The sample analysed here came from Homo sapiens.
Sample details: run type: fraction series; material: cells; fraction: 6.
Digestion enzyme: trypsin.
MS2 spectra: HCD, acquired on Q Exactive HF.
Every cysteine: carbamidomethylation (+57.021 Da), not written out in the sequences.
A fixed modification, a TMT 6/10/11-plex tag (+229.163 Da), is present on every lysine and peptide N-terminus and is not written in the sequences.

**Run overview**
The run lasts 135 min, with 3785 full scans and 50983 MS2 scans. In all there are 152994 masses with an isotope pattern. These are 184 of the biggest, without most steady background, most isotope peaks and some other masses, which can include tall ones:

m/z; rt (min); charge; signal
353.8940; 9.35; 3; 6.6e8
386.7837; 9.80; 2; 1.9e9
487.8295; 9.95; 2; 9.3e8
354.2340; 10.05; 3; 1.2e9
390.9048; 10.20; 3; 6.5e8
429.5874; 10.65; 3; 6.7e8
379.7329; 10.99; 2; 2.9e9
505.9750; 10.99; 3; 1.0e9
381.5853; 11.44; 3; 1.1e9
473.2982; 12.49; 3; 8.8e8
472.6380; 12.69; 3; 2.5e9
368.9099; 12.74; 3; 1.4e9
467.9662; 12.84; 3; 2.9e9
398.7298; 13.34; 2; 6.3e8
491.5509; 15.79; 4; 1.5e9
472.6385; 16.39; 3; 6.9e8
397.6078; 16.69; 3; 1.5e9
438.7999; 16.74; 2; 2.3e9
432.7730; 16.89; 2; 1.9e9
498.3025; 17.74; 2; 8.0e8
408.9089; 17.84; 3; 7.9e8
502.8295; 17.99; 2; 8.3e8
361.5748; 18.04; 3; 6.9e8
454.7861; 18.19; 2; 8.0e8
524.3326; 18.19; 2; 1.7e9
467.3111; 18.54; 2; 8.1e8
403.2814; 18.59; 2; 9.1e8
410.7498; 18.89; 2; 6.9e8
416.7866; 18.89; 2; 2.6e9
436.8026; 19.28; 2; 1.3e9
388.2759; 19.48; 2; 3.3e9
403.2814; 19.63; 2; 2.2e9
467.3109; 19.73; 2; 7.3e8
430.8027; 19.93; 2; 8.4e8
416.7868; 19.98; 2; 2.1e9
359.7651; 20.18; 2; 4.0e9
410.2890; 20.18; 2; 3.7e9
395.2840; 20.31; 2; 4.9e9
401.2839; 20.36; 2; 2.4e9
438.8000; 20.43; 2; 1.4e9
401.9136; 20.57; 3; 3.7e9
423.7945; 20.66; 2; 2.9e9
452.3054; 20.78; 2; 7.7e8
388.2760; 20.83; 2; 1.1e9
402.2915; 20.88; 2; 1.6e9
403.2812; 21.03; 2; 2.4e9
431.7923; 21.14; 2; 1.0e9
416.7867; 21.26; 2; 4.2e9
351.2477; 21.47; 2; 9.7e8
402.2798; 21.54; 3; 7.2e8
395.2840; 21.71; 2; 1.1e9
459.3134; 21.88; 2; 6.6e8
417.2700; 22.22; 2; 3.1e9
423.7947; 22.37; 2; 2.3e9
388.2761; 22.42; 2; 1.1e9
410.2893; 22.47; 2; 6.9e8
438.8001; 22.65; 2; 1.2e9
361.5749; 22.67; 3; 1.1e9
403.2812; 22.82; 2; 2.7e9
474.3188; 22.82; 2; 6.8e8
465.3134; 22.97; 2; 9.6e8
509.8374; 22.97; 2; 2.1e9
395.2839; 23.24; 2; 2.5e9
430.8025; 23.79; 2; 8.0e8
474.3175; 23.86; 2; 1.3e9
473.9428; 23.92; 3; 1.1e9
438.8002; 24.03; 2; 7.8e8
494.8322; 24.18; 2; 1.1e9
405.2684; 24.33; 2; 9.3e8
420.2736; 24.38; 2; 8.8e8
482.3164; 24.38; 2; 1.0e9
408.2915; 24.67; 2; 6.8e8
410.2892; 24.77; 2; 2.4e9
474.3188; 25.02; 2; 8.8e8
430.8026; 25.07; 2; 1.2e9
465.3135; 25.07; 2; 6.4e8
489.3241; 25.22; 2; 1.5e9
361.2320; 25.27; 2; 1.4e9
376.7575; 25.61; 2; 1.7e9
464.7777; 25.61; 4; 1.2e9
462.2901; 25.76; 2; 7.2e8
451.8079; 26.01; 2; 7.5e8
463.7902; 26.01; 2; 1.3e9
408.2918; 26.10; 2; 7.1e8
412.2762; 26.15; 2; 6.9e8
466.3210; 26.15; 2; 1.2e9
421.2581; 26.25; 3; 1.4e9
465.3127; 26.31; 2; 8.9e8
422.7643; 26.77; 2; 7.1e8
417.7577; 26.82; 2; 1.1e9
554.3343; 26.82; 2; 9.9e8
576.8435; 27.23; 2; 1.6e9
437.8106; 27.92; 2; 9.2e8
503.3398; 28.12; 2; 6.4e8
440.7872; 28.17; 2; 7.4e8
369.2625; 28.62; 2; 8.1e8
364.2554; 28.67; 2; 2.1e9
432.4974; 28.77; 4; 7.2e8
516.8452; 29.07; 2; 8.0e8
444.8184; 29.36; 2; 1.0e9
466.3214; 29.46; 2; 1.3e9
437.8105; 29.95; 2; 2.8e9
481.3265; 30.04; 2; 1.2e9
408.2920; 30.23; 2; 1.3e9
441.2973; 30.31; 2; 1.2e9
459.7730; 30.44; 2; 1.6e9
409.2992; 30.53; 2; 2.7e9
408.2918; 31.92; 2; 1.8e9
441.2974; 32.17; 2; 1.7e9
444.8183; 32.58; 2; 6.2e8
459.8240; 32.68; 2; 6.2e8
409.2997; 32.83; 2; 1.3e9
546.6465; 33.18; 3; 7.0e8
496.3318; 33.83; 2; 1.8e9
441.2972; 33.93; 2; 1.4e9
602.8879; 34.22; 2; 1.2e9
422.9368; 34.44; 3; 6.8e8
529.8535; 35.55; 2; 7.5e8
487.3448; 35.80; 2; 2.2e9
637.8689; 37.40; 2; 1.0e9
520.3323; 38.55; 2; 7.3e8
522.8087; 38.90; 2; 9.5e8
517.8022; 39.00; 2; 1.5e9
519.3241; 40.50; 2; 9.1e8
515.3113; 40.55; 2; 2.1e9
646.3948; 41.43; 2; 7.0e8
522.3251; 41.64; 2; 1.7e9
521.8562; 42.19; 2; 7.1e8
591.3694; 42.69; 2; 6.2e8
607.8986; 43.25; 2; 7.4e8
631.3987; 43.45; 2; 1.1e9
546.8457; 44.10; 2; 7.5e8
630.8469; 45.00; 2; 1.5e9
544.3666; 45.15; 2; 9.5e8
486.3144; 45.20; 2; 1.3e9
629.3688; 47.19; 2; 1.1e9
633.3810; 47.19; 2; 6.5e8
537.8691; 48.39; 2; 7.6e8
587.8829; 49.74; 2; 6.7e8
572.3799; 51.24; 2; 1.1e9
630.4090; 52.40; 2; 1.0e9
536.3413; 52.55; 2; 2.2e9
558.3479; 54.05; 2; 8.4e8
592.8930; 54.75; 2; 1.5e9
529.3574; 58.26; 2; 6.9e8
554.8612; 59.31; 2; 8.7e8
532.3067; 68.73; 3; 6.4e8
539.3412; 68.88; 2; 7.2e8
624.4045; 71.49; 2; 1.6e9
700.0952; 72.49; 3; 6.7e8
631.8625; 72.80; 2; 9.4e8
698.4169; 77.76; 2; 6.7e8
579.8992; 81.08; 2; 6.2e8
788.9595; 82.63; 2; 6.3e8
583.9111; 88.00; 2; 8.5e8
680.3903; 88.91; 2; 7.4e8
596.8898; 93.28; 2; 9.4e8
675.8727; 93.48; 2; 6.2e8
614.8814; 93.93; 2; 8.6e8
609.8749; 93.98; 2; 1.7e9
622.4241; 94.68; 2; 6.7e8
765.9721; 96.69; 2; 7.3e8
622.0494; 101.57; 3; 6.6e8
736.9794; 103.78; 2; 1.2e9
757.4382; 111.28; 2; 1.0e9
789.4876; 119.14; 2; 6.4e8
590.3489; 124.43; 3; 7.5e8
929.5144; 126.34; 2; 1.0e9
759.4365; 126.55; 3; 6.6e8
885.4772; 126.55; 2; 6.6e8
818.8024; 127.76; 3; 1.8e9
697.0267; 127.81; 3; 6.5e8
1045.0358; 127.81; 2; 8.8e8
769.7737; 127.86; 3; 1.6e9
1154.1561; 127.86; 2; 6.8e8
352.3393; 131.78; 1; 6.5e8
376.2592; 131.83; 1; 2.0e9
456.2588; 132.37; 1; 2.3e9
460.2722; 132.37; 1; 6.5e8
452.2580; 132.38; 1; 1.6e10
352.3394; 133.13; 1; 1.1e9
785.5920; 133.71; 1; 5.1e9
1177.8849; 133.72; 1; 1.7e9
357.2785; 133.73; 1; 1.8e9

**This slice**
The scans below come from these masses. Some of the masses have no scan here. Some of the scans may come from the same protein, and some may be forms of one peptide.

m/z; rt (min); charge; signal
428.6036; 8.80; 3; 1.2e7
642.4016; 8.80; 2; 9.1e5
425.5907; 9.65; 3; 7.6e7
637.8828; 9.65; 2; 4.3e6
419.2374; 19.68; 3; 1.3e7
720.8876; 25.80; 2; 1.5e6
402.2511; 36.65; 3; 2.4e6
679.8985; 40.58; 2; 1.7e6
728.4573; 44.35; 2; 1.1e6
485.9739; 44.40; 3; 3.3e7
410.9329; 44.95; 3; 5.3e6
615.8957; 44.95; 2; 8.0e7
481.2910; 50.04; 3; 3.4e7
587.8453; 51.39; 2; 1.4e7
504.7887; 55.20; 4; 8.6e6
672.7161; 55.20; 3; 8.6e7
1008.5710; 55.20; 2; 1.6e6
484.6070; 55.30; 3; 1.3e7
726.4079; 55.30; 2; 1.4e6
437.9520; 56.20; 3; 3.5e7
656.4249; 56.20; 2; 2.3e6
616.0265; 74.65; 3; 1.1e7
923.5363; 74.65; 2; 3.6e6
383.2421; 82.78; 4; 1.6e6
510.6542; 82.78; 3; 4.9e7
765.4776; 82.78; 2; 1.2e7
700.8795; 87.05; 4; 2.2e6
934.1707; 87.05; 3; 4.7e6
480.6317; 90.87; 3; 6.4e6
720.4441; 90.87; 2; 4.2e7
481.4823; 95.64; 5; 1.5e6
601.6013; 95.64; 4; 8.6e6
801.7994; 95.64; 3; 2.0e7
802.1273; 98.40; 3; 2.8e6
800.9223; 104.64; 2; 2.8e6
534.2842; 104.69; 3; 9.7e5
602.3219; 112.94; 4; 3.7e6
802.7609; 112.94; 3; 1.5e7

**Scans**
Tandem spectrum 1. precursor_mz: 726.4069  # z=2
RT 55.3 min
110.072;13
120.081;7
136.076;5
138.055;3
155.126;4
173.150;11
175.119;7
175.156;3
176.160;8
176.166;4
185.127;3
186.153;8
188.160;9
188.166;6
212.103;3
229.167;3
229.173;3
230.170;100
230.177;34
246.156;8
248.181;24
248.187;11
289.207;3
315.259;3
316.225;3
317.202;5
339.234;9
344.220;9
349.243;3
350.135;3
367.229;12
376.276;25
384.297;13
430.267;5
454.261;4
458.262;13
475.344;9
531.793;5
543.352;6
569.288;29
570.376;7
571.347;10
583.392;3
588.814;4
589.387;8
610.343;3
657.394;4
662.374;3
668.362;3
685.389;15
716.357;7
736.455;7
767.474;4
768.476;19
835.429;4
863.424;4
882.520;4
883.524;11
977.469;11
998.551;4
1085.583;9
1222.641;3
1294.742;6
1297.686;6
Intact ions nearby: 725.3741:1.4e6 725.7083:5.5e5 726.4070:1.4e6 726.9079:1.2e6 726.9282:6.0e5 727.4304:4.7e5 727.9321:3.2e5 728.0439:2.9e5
Possible identities:
* HSDFFNVK - high, 99%
Matched peaks:
| m/z | ion |
|---|---|
| 230.17 | cleaved tag |
| 569.29 | b3 |
| 376.28 | y1 |
| 110.07 | immonium H |
| 367.23 | b1 |
| 977.47 | b6 |
| 883.52 | y5 |
| 475.34 | y2 |
| 339.23 | a1 |
| 1085.58 | y7 |
| 589.39 | y3 |
| 736.46 | y4 |
| 716.36 | b4 |
| 120.08 | immonium F |
| 835.43 | a5 |
| 863.42 | b5 |
| 454.26 | b2 |
| 998.55 | y6 |
| 350.14 | int SDF |

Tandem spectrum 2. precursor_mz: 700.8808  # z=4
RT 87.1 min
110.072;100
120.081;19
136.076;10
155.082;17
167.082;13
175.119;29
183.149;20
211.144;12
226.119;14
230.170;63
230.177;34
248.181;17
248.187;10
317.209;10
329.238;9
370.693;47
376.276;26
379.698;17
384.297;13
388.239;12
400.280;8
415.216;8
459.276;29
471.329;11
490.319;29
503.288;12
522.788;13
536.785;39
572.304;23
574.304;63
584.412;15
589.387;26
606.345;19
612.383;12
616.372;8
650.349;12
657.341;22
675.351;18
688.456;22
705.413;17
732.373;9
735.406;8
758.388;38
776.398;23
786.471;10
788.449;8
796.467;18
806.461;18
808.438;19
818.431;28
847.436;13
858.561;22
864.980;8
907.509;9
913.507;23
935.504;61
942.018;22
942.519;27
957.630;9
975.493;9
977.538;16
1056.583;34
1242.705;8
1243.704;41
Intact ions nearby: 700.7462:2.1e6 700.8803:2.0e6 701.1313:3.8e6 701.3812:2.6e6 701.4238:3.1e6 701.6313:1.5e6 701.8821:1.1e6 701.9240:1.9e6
Possible identities:
* TGADTTAAGPLFQQRPYPSPGAVLR - high, 99%
Matched peaks:
| m/z | ion |
|---|---|
| 574.30 | b4 |
| 230.17 | cleaved tag |
| 758.39 | b6-H2O |
| 1056.58 | y10 |
| 175.12 | y1 |
| 459.28 | b3 |
| 942.52 | y17++ M+1 |
| 913.51 | y16++ |
| 776.40 | b6 |
| 657.34 | b5-H2O |
| 942.02 | y17++ |
| 120.08 | immonium F |
| 808.44 | y14++ |
| 675.35 | b5 |
| 796.47 | y8 |
| 977.54 | y18++ |
| 226.12 | int AGP |
| 847.44 | b7 |
| 612.38 | y6 |
| 388.24 | b2 |
| 136.08 | immonium Y |
| 975.49 | b9 |
| 864.98 | y15++ |

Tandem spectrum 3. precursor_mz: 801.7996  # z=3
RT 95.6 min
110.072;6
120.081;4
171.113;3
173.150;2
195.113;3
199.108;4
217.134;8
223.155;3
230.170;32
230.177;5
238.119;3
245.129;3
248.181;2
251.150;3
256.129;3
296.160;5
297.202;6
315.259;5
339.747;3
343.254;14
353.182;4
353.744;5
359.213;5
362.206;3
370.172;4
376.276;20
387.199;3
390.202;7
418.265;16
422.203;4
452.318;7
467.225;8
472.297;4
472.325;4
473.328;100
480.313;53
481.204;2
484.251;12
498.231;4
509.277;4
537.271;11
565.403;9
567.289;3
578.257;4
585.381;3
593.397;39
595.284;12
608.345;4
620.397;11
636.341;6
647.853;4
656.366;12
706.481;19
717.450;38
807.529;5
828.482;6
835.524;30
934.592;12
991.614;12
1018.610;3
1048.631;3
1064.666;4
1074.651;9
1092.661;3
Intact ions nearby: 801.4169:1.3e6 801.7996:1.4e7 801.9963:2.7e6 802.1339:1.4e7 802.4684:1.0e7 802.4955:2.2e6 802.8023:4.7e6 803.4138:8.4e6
Possible identities:
* LHIIEVGTPPTGNQPFPK - high, 99%
Matched peaks:
| m/z | ion |
|---|---|
| 473.33 | y2 |
| 480.31 | b2 |
| 593.40 | b3 |
| 717.45 | y4 |
| 230.17 | cleaved tag |
| 835.52 | b5 |
| 376.28 | y1 |
| 706.48 | b4 |
| 418.27 | b5++ |
| 343.25 | b1 |
| 656.37 | y10++ |
| 934.59 | b6 |
| 595.28 | int PPTGNQ |
| 991.61 | b7 |
| 620.40 | y3 |
| 1074.65 | b8-H2O |
| 565.40 | a3 |
| 217.13 | int PF-CO |
| 467.23 | int PPTGN |
| 452.32 | a2 |
| 110.07 | immonium H |
| 297.20 | b3++ |
| 828.48 | y5-NH3 |
| 353.74 | b4++ |
| 315.26 | a1 |
| 296.16 | int TPP |
| 807.53 | a5 |
| 370.17 | int PTGN |
| 120.08 | immonium F |
| 353.18 | int GTPP |
| 199.11 | int TP |
| 647.85 | y10-NH3++ |
| 498.23 | int PTGNQ |
| 1064.67 | a8 |
| 1092.66 | b8 |
| 245.13 | int PF |
| 171.11 | int TP-CO |
| 251.15 | int HI |
| 195.11 | int PP |
| 238.12 | int GTP-H2O |
| 223.16 | int HI-CO |
| 256.13 | int GTP |

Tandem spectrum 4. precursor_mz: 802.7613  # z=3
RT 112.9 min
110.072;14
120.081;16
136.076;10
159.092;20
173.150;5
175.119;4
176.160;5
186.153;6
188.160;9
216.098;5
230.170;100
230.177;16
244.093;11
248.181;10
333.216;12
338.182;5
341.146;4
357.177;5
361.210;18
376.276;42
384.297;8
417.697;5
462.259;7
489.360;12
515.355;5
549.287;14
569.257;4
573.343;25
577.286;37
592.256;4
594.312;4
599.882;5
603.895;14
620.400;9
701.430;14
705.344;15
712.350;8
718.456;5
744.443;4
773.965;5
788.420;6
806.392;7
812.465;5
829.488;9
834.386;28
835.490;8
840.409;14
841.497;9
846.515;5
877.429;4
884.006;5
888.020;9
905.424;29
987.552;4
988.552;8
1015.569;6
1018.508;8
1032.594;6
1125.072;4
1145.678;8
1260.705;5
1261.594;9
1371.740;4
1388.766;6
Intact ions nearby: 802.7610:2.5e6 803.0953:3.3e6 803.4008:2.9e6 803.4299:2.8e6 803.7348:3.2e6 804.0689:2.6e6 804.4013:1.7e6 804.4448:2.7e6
Possible identities:
* MTDQEAIQDLWQWRK - high, 99%
Matched peaks:
| m/z | ion |
|---|---|
| 230.17 | cleaved tag |
| 376.28 | y1 |
| 577.29 | b3 |
| 905.42 | b6 |
| 834.39 | b5 |
| 573.34 | y6++ |
| 159.09 | immonium W |
| 361.21 | b1 |
| 705.34 | b4 |
| 549.29 | a3 |
| 701.43 | y3-NH3 |
| 333.22 | a1 |
| 244.09 | int DQ |
| 1261.59 | b9 |
| 829.49 | y4-NH3 |
| 1018.51 | b7 |
| 1145.68 | y6 |
| 462.26 | b2 |
| 806.39 | a5 |
| 1388.77 | y8 |
| 1015.57 | y5-NH3 |
| 1032.59 | y5 |
| 357.18 | int IQD |
| 846.52 | y4 |
| 1260.71 | y7 |
| 515.36 | y2-NH3 |
| 718.46 | y3 |
| 216.10 | int DQ-CO |
| 877.43 | a6 |
| 1371.74 | y8-NH3 |
Likely interfering peptide: FGDYQCNSAMGISQMLK, 3+, precursor 803.40. Ions: y2 489.36, y3 620.40, b4 712.35, y5 835.49, b5 840.41

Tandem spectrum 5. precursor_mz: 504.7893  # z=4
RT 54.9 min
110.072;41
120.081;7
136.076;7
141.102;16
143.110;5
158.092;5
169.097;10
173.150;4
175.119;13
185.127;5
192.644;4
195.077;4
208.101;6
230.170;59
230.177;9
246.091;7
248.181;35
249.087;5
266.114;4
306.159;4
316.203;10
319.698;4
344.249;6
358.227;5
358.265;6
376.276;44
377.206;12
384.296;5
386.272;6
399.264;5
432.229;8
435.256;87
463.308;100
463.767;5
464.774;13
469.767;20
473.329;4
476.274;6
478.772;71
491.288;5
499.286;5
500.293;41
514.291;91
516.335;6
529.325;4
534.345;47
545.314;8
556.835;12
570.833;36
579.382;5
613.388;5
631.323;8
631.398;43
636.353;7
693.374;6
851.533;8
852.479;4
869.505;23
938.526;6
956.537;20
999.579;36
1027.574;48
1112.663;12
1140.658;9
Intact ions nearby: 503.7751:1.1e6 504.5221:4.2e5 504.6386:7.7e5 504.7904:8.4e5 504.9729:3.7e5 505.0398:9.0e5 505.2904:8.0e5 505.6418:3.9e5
Possible identities:
* RPISADSAIMNPASK - high, 99%
Matched peaks:
| m/z | ion |
|---|---|
| 463.31 | y2 |
| 514.29 | b8++ |
| 435.26 | b6++ |
| 478.77 | b7++ |
| 230.17 | cleaved tag |
| 1027.57 | b8 |
| 534.35 | y3 |
| 376.28 | y1 |
| 631.40 | y4 |
| 999.58 | a8 |
| 570.83 | b9++ |
| 869.51 | b6 |
| 956.54 | b7 |
| 469.77 | b7-H2O++ |
| 141.10 | int PA-CO |
| 1112.66 | a9 |
| 169.10 | int PA |
| 316.20 | y4++ |
| 1140.66 | b9 |
| 636.35 | b10++ |
| 246.09 | int MN |
| 516.34 | y3-H2O |
| 386.27 | b1 |
| 693.37 | b11++ |
| 938.53 | b7-H2O |
| 358.27 | y1-H2O |
| 579.38 | b3-NH3 |
| 613.39 | y4-H2O |
| 185.13 | int AI |
| 852.48 | b6-NH3 |

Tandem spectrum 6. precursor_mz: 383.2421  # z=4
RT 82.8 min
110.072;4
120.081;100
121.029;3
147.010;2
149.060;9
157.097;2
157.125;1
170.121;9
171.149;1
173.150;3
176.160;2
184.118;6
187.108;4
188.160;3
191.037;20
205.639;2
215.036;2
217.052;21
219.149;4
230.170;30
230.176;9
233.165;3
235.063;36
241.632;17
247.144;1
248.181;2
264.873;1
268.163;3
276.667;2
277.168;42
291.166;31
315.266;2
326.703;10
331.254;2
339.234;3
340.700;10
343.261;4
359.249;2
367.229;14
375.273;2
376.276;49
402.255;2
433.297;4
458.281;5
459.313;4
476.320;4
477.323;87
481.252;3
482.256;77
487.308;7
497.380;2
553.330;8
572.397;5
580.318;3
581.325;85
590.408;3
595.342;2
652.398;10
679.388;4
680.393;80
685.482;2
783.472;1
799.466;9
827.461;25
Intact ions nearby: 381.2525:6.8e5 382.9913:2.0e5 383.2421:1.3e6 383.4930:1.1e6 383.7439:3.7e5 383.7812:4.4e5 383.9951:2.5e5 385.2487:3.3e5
Possible identities:
* HDVVFLITK - high, 99%
Matched peaks:
| m/z | ion |
|---|---|
| 120.08 | immonium F |
| 477.32 | y2 |
| 581.33 | b3 |
| 680.39 | b4 |
| 482.26 | b2 |
| 376.28 | y1 |
| 291.17 | b3++ |
| 230.17 | cleaved tag |
| 827.46 | b5 |
| 241.63 | b2++ |
| 367.23 | b1 |
| 340.70 | b4++ |
| 652.40 | a4 |
| 799.47 | a5 |
| 553.33 | a3 |
| 184.12 | b1++ |
| 572.40 | y3-H2O |
| 110.07 | immonium H |
| 459.31 | y2-H2O |
| 219.15 | int VF-CO |
| 590.41 | y3 |
| 339.23 | a1 |
| 685.48 | y4-H2O |
| 359.25 | y1-NH3 |
| 247.14 | int VF |

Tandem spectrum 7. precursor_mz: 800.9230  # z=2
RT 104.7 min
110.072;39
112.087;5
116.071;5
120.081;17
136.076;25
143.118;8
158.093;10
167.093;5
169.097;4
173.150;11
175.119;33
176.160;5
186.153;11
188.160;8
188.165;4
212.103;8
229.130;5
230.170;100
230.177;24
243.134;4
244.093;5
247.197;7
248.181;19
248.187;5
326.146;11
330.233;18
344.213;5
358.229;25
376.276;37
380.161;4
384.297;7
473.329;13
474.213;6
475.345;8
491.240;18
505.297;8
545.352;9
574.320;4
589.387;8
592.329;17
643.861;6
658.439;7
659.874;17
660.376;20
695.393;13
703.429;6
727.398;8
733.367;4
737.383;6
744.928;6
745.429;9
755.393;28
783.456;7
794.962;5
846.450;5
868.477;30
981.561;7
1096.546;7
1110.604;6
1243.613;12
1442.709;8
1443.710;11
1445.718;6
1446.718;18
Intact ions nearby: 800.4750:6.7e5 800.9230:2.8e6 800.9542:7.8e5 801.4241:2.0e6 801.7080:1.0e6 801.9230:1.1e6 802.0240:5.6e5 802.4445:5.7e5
Possible identities:
* QFSYLIENMAR - high, 99%
Matched peaks:
| m/z | ion |
|---|---|
| 230.17 | cleaved tag |
| 175.12 | y1 |
| 868.48 | b5 |
| 755.39 | b4 |
| 136.08 | immonium Y |
| 358.23 | b1 |
| 330.23 | a1 |
| 491.24 | y4 |
| 120.08 | immonium F |
| 592.33 | b3 |
| 1243.61 | y10 |
| 158.09 | y1-NH3 |
| 505.30 | b2 |
| 727.40 | a4 |
| 1096.55 | y9 |
| 981.56 | b6 |
| 737.38 | b4-H2O |
| 474.21 | y4-NH3 |
| 1110.60 | b7 |
| 846.45 | y7 |
| 229.13 | y2-NH3 |
| 112.09 | immonium R-NH3 |
| 733.37 | y6 |
| 574.32 | b3-H2O |

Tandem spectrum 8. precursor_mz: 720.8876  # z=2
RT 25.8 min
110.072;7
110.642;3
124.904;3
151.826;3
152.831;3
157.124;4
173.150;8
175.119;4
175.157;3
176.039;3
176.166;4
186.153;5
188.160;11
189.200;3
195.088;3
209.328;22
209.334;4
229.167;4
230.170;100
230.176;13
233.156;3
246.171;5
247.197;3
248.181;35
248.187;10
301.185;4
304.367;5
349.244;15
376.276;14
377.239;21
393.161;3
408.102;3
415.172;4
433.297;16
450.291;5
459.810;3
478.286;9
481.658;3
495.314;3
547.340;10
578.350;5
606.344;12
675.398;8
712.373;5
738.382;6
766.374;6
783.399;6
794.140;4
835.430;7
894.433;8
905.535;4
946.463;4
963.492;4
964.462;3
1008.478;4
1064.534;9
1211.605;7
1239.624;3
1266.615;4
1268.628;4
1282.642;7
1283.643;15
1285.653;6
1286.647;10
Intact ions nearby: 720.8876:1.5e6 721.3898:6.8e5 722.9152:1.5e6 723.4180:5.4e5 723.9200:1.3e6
Possible identities:
* FTQCQNGK - high, 99%
Matched peaks:
| m/z | ion |
|---|---|
| 230.17 | cleaved tag |
| 377.24 | b1 |
| 433.30 | y2 |
| 349.24 | a1 |
| 376.28 | y1 |
| 606.34 | b3 |
| 547.34 | y3 |
| 1064.53 | y7 |
| 478.29 | b2 |
| 894.43 | b5 |
| 675.40 | y4 |
| 835.43 | y5 |
| 766.37 | b4 |
| 738.38 | a4 |
| 712.37 | p-NH3++ |
| 450.29 | a2 |
| 578.35 | a3 |
| 946.46 | y6-NH3 |
| 963.49 | y6 |
| 1008.48 | b6 |

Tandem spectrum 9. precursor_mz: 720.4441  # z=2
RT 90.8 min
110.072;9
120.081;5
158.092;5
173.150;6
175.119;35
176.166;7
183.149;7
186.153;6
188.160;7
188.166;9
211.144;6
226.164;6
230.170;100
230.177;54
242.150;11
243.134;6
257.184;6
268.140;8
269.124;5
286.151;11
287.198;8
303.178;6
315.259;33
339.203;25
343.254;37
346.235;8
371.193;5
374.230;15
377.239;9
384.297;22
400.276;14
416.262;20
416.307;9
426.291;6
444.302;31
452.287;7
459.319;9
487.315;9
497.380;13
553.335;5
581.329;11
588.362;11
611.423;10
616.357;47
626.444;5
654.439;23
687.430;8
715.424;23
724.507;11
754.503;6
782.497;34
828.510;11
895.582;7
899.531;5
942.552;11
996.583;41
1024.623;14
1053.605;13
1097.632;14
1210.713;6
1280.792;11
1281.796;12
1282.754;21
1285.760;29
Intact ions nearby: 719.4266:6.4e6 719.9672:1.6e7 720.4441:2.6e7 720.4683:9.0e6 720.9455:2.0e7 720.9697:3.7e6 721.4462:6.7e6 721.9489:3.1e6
Possible identities:
* LTPLQLEIQR - high, 99%
Matched peaks:
| m/z | ion |
|---|---|
| 230.17 | cleaved tag |
| 996.58 | y8 |
| 343.25 | b1 |
| 175.12 | y1 |
| 782.50 | b5 |
| 315.26 | a1 |
| 444.30 | b2 |
| 339.20 | int PLQ |
| 654.44 | b4 |
| 416.26 | y3 |
| 1024.62 | b7 |
| 1097.63 | y9 |
| 581.33 | int PLQLE |
| 286.15 | y2-NH3 |
| 416.31 | a2 |
| 452.29 | int PLQL |
| 895.58 | b6 |
| 426.29 | b2-H2O |
| 754.50 | a5 |
| 303.18 | y2 |
| 371.19 | int QLE |
| 626.44 | a4 |
| 899.53 | y7 |
| 158.09 | y1-NH3 |

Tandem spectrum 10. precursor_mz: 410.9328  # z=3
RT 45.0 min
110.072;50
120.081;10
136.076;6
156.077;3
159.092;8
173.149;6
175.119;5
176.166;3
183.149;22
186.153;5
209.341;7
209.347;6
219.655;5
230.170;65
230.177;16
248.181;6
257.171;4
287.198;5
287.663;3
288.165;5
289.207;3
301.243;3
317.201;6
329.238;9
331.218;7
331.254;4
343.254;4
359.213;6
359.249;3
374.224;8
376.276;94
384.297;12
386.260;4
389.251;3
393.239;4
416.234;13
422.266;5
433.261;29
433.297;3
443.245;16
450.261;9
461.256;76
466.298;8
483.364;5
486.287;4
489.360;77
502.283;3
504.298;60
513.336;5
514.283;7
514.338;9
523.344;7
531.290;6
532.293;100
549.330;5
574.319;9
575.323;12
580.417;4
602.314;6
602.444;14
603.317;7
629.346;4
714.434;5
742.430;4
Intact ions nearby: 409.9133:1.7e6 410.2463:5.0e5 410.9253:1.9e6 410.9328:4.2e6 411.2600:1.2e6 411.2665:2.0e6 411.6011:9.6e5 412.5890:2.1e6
Possible identities:
* SGSAPILK - high, 99%
Matched peaks:
| m/z | ion |
|---|---|
| 532.29 | b4 |
| 376.28 | y1 |
| 489.36 | y2 |
| 461.26 | b3 |
| 230.17 | cleaved tag |
| 504.30 | a4 |
| 433.26 | a3 |
| 443.25 | b3-H2O |
| 602.44 | y3 |
| 374.22 | b2 |
| 514.28 | b4-H2O |
| 317.20 | b1 |
| 714.43 | a6 |
| 742.43 | b6 |
| 629.35 | b5 |
| 359.25 | y1-NH3 |
| 289.21 | a1 |

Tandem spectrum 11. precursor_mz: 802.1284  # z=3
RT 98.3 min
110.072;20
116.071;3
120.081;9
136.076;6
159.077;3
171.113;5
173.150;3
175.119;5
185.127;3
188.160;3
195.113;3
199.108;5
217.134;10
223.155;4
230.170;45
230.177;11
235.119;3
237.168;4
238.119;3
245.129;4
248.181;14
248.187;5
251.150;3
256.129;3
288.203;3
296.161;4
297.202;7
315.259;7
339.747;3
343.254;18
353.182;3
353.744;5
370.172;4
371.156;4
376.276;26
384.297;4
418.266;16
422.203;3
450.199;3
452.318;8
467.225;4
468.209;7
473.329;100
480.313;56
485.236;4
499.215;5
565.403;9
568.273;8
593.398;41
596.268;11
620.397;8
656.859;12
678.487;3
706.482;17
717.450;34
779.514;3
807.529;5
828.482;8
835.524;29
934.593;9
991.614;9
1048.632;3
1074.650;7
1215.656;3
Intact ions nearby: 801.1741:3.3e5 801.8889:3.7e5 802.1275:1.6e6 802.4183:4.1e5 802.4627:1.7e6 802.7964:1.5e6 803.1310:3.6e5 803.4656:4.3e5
Against scan 3, the neutral mass is about 0.99 Da heavier. Recurring here: scan 3's b5, b5++, b6, b7, y1, y2, y3 and y4. Shifted by that mass, divided by the ion's charge: that scan's y10++ to 656.86.
Possible identities:
* LHIIEVGTPPTGN(deam)QPFPK - medium, 75%
* LHIIEVGTPPTGNQ(deam)PFPK - very low, 15%
Matched peaks, assuming the first:
| m/z | ion |
|---|---|
| 473.33 | y2 |
| 480.31 | b2 |
| 230.17 | cleaved tag |
| 593.40 | b3 |
| 717.45 | y4 |
| 835.52 | b5 |
| 376.28 | y1 |
| 110.07 | immonium H |
| 343.25 | b1 |
| 706.48 | b4 |
| 418.27 | b5++ |
| 656.86 | y10++ |
| 596.27 | int PPTGN(deam)Q |
| 217.13 | int PF-CO |
| 934.59 | b6 |
| 120.08 | immonium F |
| 991.61 | b7 |
| 565.40 | a3 |
| 620.40 | y3 |
| 452.32 | a2 |
| 828.48 | y5-NH3 |
| 1074.65 | b8-H2O |
| 468.21 | int PPTGN(deam) |
| 297.20 | b3++ |
| 315.26 | a1 |
| 171.11 | int TP-CO |
| 499.22 | int PTGN(deam)Q |
| 199.11 | int TP |
| 353.74 | b4++ |
| 807.53 | a5 |
| 223.16 | int HI-CO |
| 237.17 | y2++ |
| 371.16 | int PTGN(deam) |
| 245.13 | int PF |
| 296.16 | int TPP |
| 251.15 | int HI |
| 256.13 | int GTP |
| 195.11 | int PP |
| 238.12 | int GTP-H2O |
| 1215.66 | y9 |
| 353.18 | int GTPP |
| 159.08 | int GT |
| 678.49 | a4 |

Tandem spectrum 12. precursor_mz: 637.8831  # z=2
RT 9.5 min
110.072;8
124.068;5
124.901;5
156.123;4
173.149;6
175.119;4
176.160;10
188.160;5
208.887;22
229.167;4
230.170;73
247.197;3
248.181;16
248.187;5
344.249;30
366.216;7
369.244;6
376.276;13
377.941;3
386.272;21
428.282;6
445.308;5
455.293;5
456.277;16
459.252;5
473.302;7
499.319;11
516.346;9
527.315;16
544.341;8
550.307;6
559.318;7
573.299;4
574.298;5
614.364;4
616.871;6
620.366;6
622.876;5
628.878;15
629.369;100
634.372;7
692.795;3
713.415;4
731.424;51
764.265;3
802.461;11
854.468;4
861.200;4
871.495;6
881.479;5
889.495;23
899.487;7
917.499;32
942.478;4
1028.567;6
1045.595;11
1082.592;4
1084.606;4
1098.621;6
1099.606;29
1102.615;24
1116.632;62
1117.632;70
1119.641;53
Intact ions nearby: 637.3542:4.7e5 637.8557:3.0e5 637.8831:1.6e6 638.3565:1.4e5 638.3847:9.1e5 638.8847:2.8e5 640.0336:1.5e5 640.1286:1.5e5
Possible identities:
* RSAPGGGSK - high, 98%
Matched peaks:
| m/z | ion |
|---|---|
| 629.37 | p-NH3++ |
| 230.17 | cleaved tag |
| 731.42 | y6 |
| 889.50 | y8 |
| 386.27 | b1 |
| 527.32 | b3-NH3 |
| 456.28 | b2-NH3 |
| 628.88 | p-H2O++ |
| 376.28 | y1 |
| 802.46 | y7 |
| 516.35 | a3 |
| 544.34 | b3 |
| 899.49 | b8 |
| 366.22 | y6++ |
| 634.37 | y5 |
| 473.30 | b2 |
| 871.50 | a8 |
| 455.29 | b2-H2O |
| 445.31 | a2 |
| 881.48 | b8-H2O |
| 713.42 | y6-H2O |

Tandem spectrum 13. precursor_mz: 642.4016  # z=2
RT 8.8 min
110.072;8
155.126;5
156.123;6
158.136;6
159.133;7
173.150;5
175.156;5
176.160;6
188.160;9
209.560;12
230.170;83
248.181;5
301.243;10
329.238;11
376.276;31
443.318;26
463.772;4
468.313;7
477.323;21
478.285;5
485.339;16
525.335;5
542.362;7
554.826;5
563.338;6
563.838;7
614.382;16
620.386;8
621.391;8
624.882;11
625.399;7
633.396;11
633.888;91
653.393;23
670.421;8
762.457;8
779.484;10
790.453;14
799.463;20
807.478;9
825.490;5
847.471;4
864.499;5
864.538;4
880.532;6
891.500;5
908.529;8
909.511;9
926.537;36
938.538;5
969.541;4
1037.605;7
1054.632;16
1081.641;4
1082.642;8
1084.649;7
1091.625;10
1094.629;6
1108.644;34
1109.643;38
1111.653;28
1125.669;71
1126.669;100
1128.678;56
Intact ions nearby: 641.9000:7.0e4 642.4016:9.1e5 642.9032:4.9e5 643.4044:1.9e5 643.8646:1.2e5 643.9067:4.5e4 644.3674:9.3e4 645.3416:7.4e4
Possible identities:
* VRGQHTK - high, 99%
Matched peaks:
| m/z | ion |
|---|---|
| 633.89 | p-NH3++ |
| 230.17 | cleaved tag |
| 376.28 | y1 |
| 653.39 | b4-NH3 |
| 477.32 | y2 |
| 799.46 | y5 |
| 485.34 | b2 |
| 614.38 | y3 |
| 790.45 | b5-NH3 |
| 329.24 | b1 |
| 633.40 | p-H2O++ |
| 779.48 | a5 |
| 301.24 | a1 |
| 807.48 | b5 |
| 670.42 | b4 |
| 110.07 | immonium H |
| 908.53 | b6 |
| 542.36 | b3 |
| 468.31 | b2-NH3 |
| 880.53 | a6 |
| 891.50 | b6-NH3 |
| 478.29 | y6++ |
| 525.34 | b3-NH3 |
| 938.54 | y6-NH3 |

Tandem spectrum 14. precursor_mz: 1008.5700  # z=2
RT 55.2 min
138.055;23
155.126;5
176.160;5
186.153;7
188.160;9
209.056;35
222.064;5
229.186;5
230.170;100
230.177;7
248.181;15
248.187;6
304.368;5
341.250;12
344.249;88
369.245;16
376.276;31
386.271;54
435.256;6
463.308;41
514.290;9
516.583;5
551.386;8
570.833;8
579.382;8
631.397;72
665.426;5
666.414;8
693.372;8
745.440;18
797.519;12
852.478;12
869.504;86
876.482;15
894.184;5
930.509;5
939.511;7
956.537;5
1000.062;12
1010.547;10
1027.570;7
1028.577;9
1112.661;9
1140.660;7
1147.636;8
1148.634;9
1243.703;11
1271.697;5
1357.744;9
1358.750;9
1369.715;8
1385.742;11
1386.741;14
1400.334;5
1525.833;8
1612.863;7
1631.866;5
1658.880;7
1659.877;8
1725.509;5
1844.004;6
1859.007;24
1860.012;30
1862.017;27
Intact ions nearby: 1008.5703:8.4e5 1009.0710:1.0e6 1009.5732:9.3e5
Same neutral mass as scan 5, at another charge and at about the same time. Recurring here: scan 5's b8, b8++, b9, b9++, b11++, y1, y2 and y4.
Possible identities:
* RPISADSAIMNPASK - high, 99%
Matched peaks:
| m/z | ion |
|---|---|
| 230.17 | cleaved tag |
| 869.50 | b6 |
| 631.40 | y4 |
| 386.27 | b1 |
| 463.31 | y2 |
| 376.28 | y1 |
| 745.44 | y5 |
| 876.48 | y6 |
| 1386.74 | b11 M+1 |
| 852.48 | b6-NH3 |
| 1000.06 | p-NH3++ |
| 1243.70 | a10 |
| 1385.74 | b11 |
| 1010.55 | b8-NH3 |
| 1148.63 | y9 M+1 |
| 1112.66 | a9 |
| 1358.75 | a11 M+1 |
| 1357.74 | a11 |
| 514.29 | b8++ |
| 1028.58 | b8 M+1 |
| 570.83 | b9++ |
| 1147.64 | y9 |
| 666.41 | b4-NH3 |
| 693.37 | b11++ |
| 579.38 | b3-NH3 |
| 1140.66 | b9 |
| 1027.57 | b8 |
| 1612.86 | y14-H2O |
| 939.51 | b7-NH3 |
| 1271.70 | b10 |
| 665.43 | b4-H2O |
| 956.54 | b7 |

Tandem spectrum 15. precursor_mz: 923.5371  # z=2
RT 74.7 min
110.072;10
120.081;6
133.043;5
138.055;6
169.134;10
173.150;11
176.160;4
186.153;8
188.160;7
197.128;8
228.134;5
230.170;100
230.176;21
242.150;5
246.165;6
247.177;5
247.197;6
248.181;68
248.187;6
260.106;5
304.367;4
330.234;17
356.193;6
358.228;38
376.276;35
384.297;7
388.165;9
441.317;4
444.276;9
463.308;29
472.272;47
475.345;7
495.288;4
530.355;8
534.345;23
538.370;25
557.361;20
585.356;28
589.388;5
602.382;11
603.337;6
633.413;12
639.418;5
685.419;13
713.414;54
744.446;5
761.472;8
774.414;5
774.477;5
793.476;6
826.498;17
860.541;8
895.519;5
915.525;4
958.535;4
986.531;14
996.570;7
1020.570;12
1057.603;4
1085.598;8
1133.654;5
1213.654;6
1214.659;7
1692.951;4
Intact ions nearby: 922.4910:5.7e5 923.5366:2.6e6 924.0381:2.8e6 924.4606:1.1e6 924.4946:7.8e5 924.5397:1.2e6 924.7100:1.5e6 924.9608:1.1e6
Possible identities:
* QNLQICVQVASK - low, 60%
* QNLQLCVQVASK - low, 40%
Matched peaks, assuming the first:
| m/z | ion |
|---|---|
| 230.17 | cleaved tag |
| 713.41 | b4 |
| 472.27 | b2 |
| 358.23 | b1 |
| 376.28 | y1 |
| 463.31 | y2 |
| 585.36 | b3 |
| 534.35 | y3 |
| 557.36 | a3 |
| 330.23 | a1 |
| 826.50 | b5 |
| 986.53 | b6 |
| 685.42 | a4 |
| 1020.57 | y7 |
| 633.41 | y4 |
| 444.28 | a2 |
| 388.17 | int CVQ |
| 761.47 | y5 |
| 860.54 | y6 |
| 1085.60 | b7 |
| 1214.66 | b8 M+1 |
| 1213.65 | b8 |
| 356.19 | int NLQ |
| 1133.65 | y8 |
| 228.13 | int NL |
| 260.11 | int CV |
| 744.45 | y5-NH3 |
| 133.04 | immonium C(cam) |
| 242.15 | int LQ |
| 1057.60 | a7 |
| 958.54 | a6 |

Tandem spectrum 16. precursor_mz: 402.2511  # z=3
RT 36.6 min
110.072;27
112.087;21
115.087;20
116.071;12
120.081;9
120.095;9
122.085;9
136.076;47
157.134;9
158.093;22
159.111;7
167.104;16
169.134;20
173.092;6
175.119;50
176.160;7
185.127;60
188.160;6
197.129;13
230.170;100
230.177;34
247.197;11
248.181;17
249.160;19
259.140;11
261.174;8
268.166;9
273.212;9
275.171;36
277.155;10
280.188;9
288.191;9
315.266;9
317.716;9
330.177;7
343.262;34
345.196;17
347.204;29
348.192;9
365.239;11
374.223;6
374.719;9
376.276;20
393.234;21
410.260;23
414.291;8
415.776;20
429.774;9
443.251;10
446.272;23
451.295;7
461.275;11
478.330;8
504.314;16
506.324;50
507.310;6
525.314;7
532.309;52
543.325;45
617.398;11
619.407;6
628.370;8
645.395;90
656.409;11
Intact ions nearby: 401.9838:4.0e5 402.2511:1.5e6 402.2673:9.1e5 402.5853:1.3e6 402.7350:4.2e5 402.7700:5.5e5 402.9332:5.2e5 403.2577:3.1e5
Possible identities:
* YRLPVATR - high, 99%
Matched peaks:
| m/z | ion |
|---|---|
| 230.17 | cleaved tag |
| 645.40 | b3-NH3 |
| 532.31 | b2-NH3 |
| 175.12 | y1 |
| 136.08 | immonium Y |
| 543.33 | y5 |
| 275.17 | b2++ |
| 347.20 | y3 |
| 446.27 | y4 |
| 158.09 | y1-NH3 |
| 393.23 | b1 |
| 112.09 | immonium R-NH3 |
| 259.14 | y2-NH3 |
| 656.41 | y6 |
| 365.24 | a1 |
| 268.17 | int PVA |
| 429.77 | b5++ |
| 330.18 | y3-NH3 |
| 525.31 | y5-H2O |

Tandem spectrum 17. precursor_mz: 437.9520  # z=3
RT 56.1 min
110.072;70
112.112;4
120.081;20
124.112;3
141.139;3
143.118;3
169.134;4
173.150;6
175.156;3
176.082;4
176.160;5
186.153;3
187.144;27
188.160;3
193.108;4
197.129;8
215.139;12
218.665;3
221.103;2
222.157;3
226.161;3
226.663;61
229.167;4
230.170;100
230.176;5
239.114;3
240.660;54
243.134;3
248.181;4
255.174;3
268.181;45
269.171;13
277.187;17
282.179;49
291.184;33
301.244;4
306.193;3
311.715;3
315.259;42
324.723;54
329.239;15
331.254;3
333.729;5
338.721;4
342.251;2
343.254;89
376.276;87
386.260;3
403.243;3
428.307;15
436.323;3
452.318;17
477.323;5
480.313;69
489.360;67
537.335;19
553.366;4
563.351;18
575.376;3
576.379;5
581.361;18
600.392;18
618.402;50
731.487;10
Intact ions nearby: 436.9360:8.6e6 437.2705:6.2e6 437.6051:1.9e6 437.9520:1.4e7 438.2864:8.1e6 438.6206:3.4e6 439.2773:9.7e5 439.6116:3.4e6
Possible identities:
* IHTLELK - high, 99%
Matched peaks:
| m/z | ion |
|---|---|
| 230.17 | cleaved tag |
| 343.25 | b1 |
| 376.28 | y1 |
| 110.07 | immonium H |
| 480.31 | b2 |
| 489.36 | y2 |
| 240.66 | b2++ |
| 618.40 | y3 |
| 282.18 | b3-H2O++ |
| 315.26 | a1 |
| 291.18 | b3++ |
| 187.14 | int TL-CO |
| 600.39 | y3-H2O |
| 581.36 | b3 |
| 563.35 | b3-H2O |
| 452.32 | a2 |
| 215.14 | int TL |
| 731.49 | y4 |
| 197.13 | int TL-H2O |
| 338.72 | b4-H2O++ |
| 553.37 | a3 |
| 243.13 | int LE |
| 403.24 | b5-H2O++ |
| 239.11 | int HT |
| 221.10 | int HT-H2O |

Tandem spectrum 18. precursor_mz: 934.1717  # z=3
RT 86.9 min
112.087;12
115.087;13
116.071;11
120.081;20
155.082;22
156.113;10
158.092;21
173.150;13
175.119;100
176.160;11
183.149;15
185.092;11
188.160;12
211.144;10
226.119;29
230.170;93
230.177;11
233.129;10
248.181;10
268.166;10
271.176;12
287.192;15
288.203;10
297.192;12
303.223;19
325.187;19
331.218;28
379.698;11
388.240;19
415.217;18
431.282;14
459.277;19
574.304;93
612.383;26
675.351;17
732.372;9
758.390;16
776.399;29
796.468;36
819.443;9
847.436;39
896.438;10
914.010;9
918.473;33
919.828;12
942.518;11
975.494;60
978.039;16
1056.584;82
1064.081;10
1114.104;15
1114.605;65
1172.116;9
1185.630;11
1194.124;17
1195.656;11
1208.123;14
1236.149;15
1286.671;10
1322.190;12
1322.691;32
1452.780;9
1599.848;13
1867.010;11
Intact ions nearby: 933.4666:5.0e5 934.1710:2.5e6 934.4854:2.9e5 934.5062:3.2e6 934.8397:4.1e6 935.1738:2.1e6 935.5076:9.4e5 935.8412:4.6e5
Same neutral mass as scan 2, at another charge and at about the same time. Shared peaks include scan 2's b5, b6, b7, b9, y1, y6, y8 and y10.
Possible identities:
* TGADTTAAGPLFQQRPYPSPGAVLR - high, 99%
Matched peaks:
| m/z | ion |
|---|---|
| 175.12 | y1 |
| 230.17 | cleaved tag |
| 574.30 | b4 |
| 1056.58 | y10 |
| 975.49 | b9 |
| 847.44 | b7 |
| 796.47 | y8 |
| 918.47 | b8 |
| 226.12 | int AGP |
| 776.40 | b6 |
| 331.22 | b1 |
| 612.38 | y6 |
| 155.08 | int GP |
| 158.09 | y1-NH3 |
| 120.08 | immonium F |
| 459.28 | b3 |
| 303.22 | a1 |
| 325.19 | int PGAV |
| 388.24 | b2 |
| 675.35 | b5 |
| 758.39 | b6-H2O |
| 1114.10 | y21++ |
| 183.15 | int PL-CO |
| 431.28 | a3 |
| 271.18 | y2-NH3 |
| 112.09 | immonium R-NH3 |
| 185.09 | int PS |
| 1195.66 | y11-NH3 |
| 1185.63 | b11 |
| 288.20 | y2 |
| 211.14 | int PL |
| 268.17 | int GPL |
| 819.44 | a7 |

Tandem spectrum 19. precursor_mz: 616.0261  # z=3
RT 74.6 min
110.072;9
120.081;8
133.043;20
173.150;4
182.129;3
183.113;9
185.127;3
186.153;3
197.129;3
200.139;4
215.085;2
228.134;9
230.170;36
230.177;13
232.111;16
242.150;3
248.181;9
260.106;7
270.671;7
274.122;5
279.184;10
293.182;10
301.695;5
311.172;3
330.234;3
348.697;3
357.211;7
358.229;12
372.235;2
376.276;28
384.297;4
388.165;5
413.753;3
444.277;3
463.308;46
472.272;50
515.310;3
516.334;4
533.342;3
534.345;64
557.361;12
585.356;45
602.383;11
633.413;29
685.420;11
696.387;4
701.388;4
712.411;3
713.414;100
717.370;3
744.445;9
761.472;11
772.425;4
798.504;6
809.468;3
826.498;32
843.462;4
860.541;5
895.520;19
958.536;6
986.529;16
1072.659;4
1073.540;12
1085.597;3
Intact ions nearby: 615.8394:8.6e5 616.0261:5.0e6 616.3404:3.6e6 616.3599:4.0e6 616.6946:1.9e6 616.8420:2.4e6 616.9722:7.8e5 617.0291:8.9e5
Possible identities:
* QNLQICVQVASK - low, 60%
* QNLQLCVQVASK - low, 40%
Matched peaks, assuming the first:
| m/z | ion |
|---|---|
| 713.41 | b4 |
| 534.35 | y3 |
| 472.27 | b2 |
| 463.31 | y2 |
| 585.36 | b3 |
| 230.17 | cleaved tag |
| 826.50 | b5 |
| 633.41 | y4 |
| 376.28 | y1 |
| 133.04 | immonium C(cam) |
| 232.11 | int CV-CO |
| 986.53 | b6 |
| 557.36 | a3 |
| 358.23 | b1 |
| 761.47 | y5 |
| 685.42 | a4 |
| 228.13 | int NL |
| 744.45 | y5-NH3 |
| 260.11 | int CV |
| 958.54 | a6 |
| 798.50 | a5 |
| 274.12 | int IC |
| 860.54 | y6 |
| 388.17 | int CVQ |
| 200.14 | int NL-CO |
| 696.39 | b4-NH3 |
| 516.33 | y3-H2O |
| 444.28 | a2 |
| 242.15 | int LQ |
| 1085.60 | b7 |
| 330.23 | a1 |
| 809.47 | b5-NH3 |
| 372.24 | y5-H2O++ |

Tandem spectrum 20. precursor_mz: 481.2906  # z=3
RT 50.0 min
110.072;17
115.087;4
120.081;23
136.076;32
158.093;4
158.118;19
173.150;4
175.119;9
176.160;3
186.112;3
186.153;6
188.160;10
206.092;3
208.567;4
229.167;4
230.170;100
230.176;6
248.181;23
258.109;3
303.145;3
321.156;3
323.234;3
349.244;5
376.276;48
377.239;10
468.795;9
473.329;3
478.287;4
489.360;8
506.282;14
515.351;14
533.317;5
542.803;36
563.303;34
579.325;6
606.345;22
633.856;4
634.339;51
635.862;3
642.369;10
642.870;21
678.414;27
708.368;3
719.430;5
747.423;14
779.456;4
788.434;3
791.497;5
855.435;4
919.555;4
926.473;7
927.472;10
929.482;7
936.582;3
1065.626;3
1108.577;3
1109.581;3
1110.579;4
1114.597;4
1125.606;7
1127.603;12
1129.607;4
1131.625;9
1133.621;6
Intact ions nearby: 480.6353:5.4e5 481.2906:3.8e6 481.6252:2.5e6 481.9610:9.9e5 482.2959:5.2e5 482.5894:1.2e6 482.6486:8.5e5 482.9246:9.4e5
Possible identities:
* FEGAIYRK - high, 99%
Matched peaks:
| m/z | ion |
|---|---|
| 230.17 | cleaved tag |
| 634.34 | b4 |
| 376.28 | y1 |
| 563.30 | b3 |
| 136.08 | immonium Y |
| 678.41 | y3-NH3 |
| 120.08 | immonium F |
| 606.35 | a4 |
| 506.28 | b2 |
| 747.42 | b5 |
| 515.35 | y2-NH3 |
| 377.24 | b1 |
| 468.80 | y6++ |
| 349.24 | a1 |
| 791.50 | y4-NH3 |
| 533.32 | y7++ |
| 719.43 | a5 |
| 919.56 | y6-NH3 |
| 478.29 | a2 |
| 258.11 | int EGA |
| 1065.63 | y7 |
| 936.58 | y6 |

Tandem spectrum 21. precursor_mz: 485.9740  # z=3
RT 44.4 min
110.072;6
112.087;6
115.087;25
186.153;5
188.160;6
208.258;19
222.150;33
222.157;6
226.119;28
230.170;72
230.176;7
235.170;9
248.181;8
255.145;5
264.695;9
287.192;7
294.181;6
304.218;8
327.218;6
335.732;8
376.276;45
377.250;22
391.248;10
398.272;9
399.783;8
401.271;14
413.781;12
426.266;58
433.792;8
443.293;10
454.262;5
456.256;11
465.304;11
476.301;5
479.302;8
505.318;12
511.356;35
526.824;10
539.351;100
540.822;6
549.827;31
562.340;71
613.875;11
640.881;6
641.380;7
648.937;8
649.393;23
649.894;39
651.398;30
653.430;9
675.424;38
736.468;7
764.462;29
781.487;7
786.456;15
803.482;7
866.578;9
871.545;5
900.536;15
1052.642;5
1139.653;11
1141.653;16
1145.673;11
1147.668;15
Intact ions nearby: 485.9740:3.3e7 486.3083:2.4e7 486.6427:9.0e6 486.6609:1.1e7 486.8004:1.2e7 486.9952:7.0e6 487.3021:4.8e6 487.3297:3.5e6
Possible identities:
* GRLPQLGEK - high, 99%
Matched peaks:
| m/z | ion |
|---|---|
| 539.35 | b3-NH3 |
| 230.17 | cleaved tag |
| 562.34 | y3 |
| 426.27 | b2-NH3 |
| 376.28 | y1 |
| 675.42 | y4 |
| 222.15 | b2++ |
| 764.46 | b5-NH3 |
| 226.12 | int PQ |
| 900.54 | y6 |
| 786.46 | y5-NH3 |
| 505.32 | y2 |
| 391.25 | b5++ |
| 443.29 | b2 |
| 653.43 | b4 |
| 781.49 | b5 |
| 287.19 | b1 |
| 803.48 | y5 |
| 540.82 | b8++ |
| 327.22 | b4++ |
| 112.09 | immonium R-NH3 |
| 476.30 | b7++ |

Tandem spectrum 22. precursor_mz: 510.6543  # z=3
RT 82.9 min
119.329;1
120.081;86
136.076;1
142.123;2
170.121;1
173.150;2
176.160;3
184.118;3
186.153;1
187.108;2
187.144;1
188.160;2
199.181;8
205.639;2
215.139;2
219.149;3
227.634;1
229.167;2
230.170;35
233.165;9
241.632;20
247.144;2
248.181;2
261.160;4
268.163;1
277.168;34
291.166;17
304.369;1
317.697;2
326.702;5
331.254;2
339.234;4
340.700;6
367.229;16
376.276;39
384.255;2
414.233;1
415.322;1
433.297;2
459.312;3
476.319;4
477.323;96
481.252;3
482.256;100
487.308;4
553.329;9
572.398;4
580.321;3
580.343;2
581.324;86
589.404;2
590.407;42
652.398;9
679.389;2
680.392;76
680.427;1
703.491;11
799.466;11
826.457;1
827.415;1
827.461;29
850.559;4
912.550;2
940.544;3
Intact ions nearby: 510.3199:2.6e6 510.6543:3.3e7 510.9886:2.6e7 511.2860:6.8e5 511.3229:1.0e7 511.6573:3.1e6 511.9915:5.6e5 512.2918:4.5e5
Same neutral mass as scan 6, at another charge and at about the same time. Shared peaks include that scan's b3, b3++, b4, b4++, b5, y1, y2 and y3.
Possible identities:
* HDVVFLITK - high, 99%
Matched peaks:
| m/z | ion |
|---|---|
| 482.26 | b2 |
| 477.32 | y2 |
| 120.08 | immonium F |
| 581.32 | b3 |
| 680.39 | b4 |
| 590.41 | y3 |
| 376.28 | y1 |
| 230.17 | cleaved tag |
| 827.46 | b5 |
| 241.63 | b2++ |
| 291.17 | b3++ |
| 367.23 | b1 |
| 799.47 | a5 |
| 703.49 | y4 |
| 553.33 | a3 |
| 652.40 | a4 |
| 233.17 | int FL-CO |
| 340.70 | b4++ |
| 850.56 | y5 |
| 572.40 | y3-H2O |
| 339.23 | a1 |
| 261.16 | int FL |
| 184.12 | b1++ |
| 219.15 | int VF-CO |
| 459.31 | y2-H2O |
| 940.54 | b6 |
| 912.55 | a6 |
| 215.14 | int IT |
| 247.14 | int VF |
| 414.23 | b5++ |
| 187.14 | int IT-CO |

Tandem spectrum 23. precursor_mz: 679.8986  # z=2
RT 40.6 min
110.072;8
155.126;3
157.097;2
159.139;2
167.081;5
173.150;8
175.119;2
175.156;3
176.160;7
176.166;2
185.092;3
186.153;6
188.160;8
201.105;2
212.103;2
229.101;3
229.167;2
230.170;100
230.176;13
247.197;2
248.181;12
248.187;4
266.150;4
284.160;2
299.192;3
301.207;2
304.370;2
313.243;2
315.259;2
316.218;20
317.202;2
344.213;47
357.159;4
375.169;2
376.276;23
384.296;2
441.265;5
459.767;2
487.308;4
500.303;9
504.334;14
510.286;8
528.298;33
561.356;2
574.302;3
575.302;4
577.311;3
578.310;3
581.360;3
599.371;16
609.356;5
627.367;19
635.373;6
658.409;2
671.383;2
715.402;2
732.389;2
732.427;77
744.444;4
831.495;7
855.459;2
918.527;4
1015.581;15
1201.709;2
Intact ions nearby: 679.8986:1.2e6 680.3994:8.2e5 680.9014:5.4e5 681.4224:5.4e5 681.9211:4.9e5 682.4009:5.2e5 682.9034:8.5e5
Possible identities:
* NPSVPMQK - high, 99%
Matched peaks:
| m/z | ion |
|---|---|
| 230.17 | cleaved tag |
| 732.43 | y4 |
| 344.21 | b1 |
| 528.30 | b3 |
| 376.28 | y1 |
| 316.22 | a1 |
| 627.37 | b4 |
| 599.37 | a4 |
| 1015.58 | y7 |
| 504.33 | y2 |
| 500.30 | a3 |
| 510.29 | b3-H2O |
| 831.50 | y5 |
| 635.37 | y3 |
| 441.27 | b2 |
| 167.08 | int PS-H2O |
| 609.36 | b4-H2O |
| 487.31 | y2-NH3 |
| 357.16 | int PMQ |
| 918.53 | y6 |
| 266.15 | int PSV-H2O |
| 185.09 | int PS |
| 229.10 | int PM |
| 201.11 | int PM-CO |
| 671.38 | p-NH3++ |
| 157.10 | int PS-CO |
| 284.16 | int PSV |
| 855.46 | b6 |
| 459.77 | y6++ |
| 715.40 | y4-NH3 |

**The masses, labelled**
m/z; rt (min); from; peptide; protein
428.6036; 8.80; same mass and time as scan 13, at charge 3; VRGQHTK; RPS18
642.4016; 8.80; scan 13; VRGQHTK; RPS18
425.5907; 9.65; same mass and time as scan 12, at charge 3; RSAPGGGSK; NPM1
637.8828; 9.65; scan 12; RSAPGGGSK; NPM1
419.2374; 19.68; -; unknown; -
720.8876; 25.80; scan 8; FTQCQNGK; SMC2
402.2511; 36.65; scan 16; YRLPVATR; TCAF1
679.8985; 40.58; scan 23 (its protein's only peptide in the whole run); NPSVPMQK; NMT2 (rests on one peptide)
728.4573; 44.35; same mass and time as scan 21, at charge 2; GRLPQLGEK; CCAR2
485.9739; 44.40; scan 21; GRLPQLGEK; CCAR2
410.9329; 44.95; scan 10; SGSAPILK; NIBAN2
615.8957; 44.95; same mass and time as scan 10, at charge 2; SGSAPILK; NIBAN2
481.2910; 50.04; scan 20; FEGAIYRK; GART
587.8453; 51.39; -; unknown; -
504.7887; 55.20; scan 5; RPISADSAIMNPASK; CLTC
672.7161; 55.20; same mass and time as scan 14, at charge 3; RPISADSAIMNPASK; CLTC
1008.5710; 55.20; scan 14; RPISADSAIMNPASK; CLTC
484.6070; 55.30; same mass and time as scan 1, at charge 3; HSDFFNVK; MRPS2
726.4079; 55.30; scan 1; HSDFFNVK; MRPS2
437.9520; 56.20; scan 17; IHTLELK; CCAR2
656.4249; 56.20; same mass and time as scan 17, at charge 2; IHTLELK; CCAR2
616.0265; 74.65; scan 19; QNLQICVQVASK (I or L uncertain); CLTC (or a close relative)
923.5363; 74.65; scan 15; QNLQICVQVASK (I or L uncertain); CLTC (or a close relative)
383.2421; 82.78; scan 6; HDVVFLITK; CLTC
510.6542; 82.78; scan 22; HDVVFLITK; CLTC
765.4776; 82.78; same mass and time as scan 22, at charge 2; HDVVFLITK; CLTC
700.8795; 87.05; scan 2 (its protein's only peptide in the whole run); TGADTTAAGPLFQQRPYPSPGAVLR; PQBP1 (rests on one peptide)
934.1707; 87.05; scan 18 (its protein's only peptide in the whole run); TGADTTAAGPLFQQRPYPSPGAVLR; PQBP1 (rests on one peptide)
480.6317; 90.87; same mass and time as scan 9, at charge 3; LTPLQLEIQR; CCAR2
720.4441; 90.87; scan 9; LTPLQLEIQR; CCAR2
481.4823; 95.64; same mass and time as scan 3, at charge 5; LHIIEVGTPPTGNQPFPK; CLTC
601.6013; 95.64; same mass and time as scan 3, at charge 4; LHIIEVGTPPTGNQPFPK; CLTC
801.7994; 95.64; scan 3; LHIIEVGTPPTGNQPFPK; CLTC
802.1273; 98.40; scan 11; LHIIEVGTPPTGN(deam)QPFPK (site uncertain); CLTC
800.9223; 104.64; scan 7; QFSYLIENMAR; MRPS2
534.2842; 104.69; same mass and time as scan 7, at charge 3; QFSYLIENMAR; MRPS2
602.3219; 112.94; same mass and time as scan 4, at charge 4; MTDQEAIQDLWQWRK; NPM1
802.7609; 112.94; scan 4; MTDQEAIQDLWQWRK; NPM1

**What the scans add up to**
- Scans 1 and 7: 2 peptides of Small ribosomal subunit protein uS2m (MRPS2, Q9Y399). These scans cover residues 69-76 and 150-160 of its 296 residues.
- Scans 3, 5, 6, 11, 14, 15, 19 and 22: 4 peptides of Clathrin heavy chain 1 (CLTC, Q00610). These scans cover residues 64-78, 228-245, 270-278 and 677-688 of its 1675 residues. 1 of the peptides could also come from a close relative.
- Scans 4 and 12: 2 peptides of Nucleophosmin (NPM1, P06748). These scans cover residues 142-150 and 278-292 of its 294 residues.
- Scans 9, 17 and 21: 3 peptides of Cell cycle and apoptosis regulator protein 2 (CCAR2, Q8N163). These scans cover residues 85-93, 833-839 and 896-905 of its 923 residues.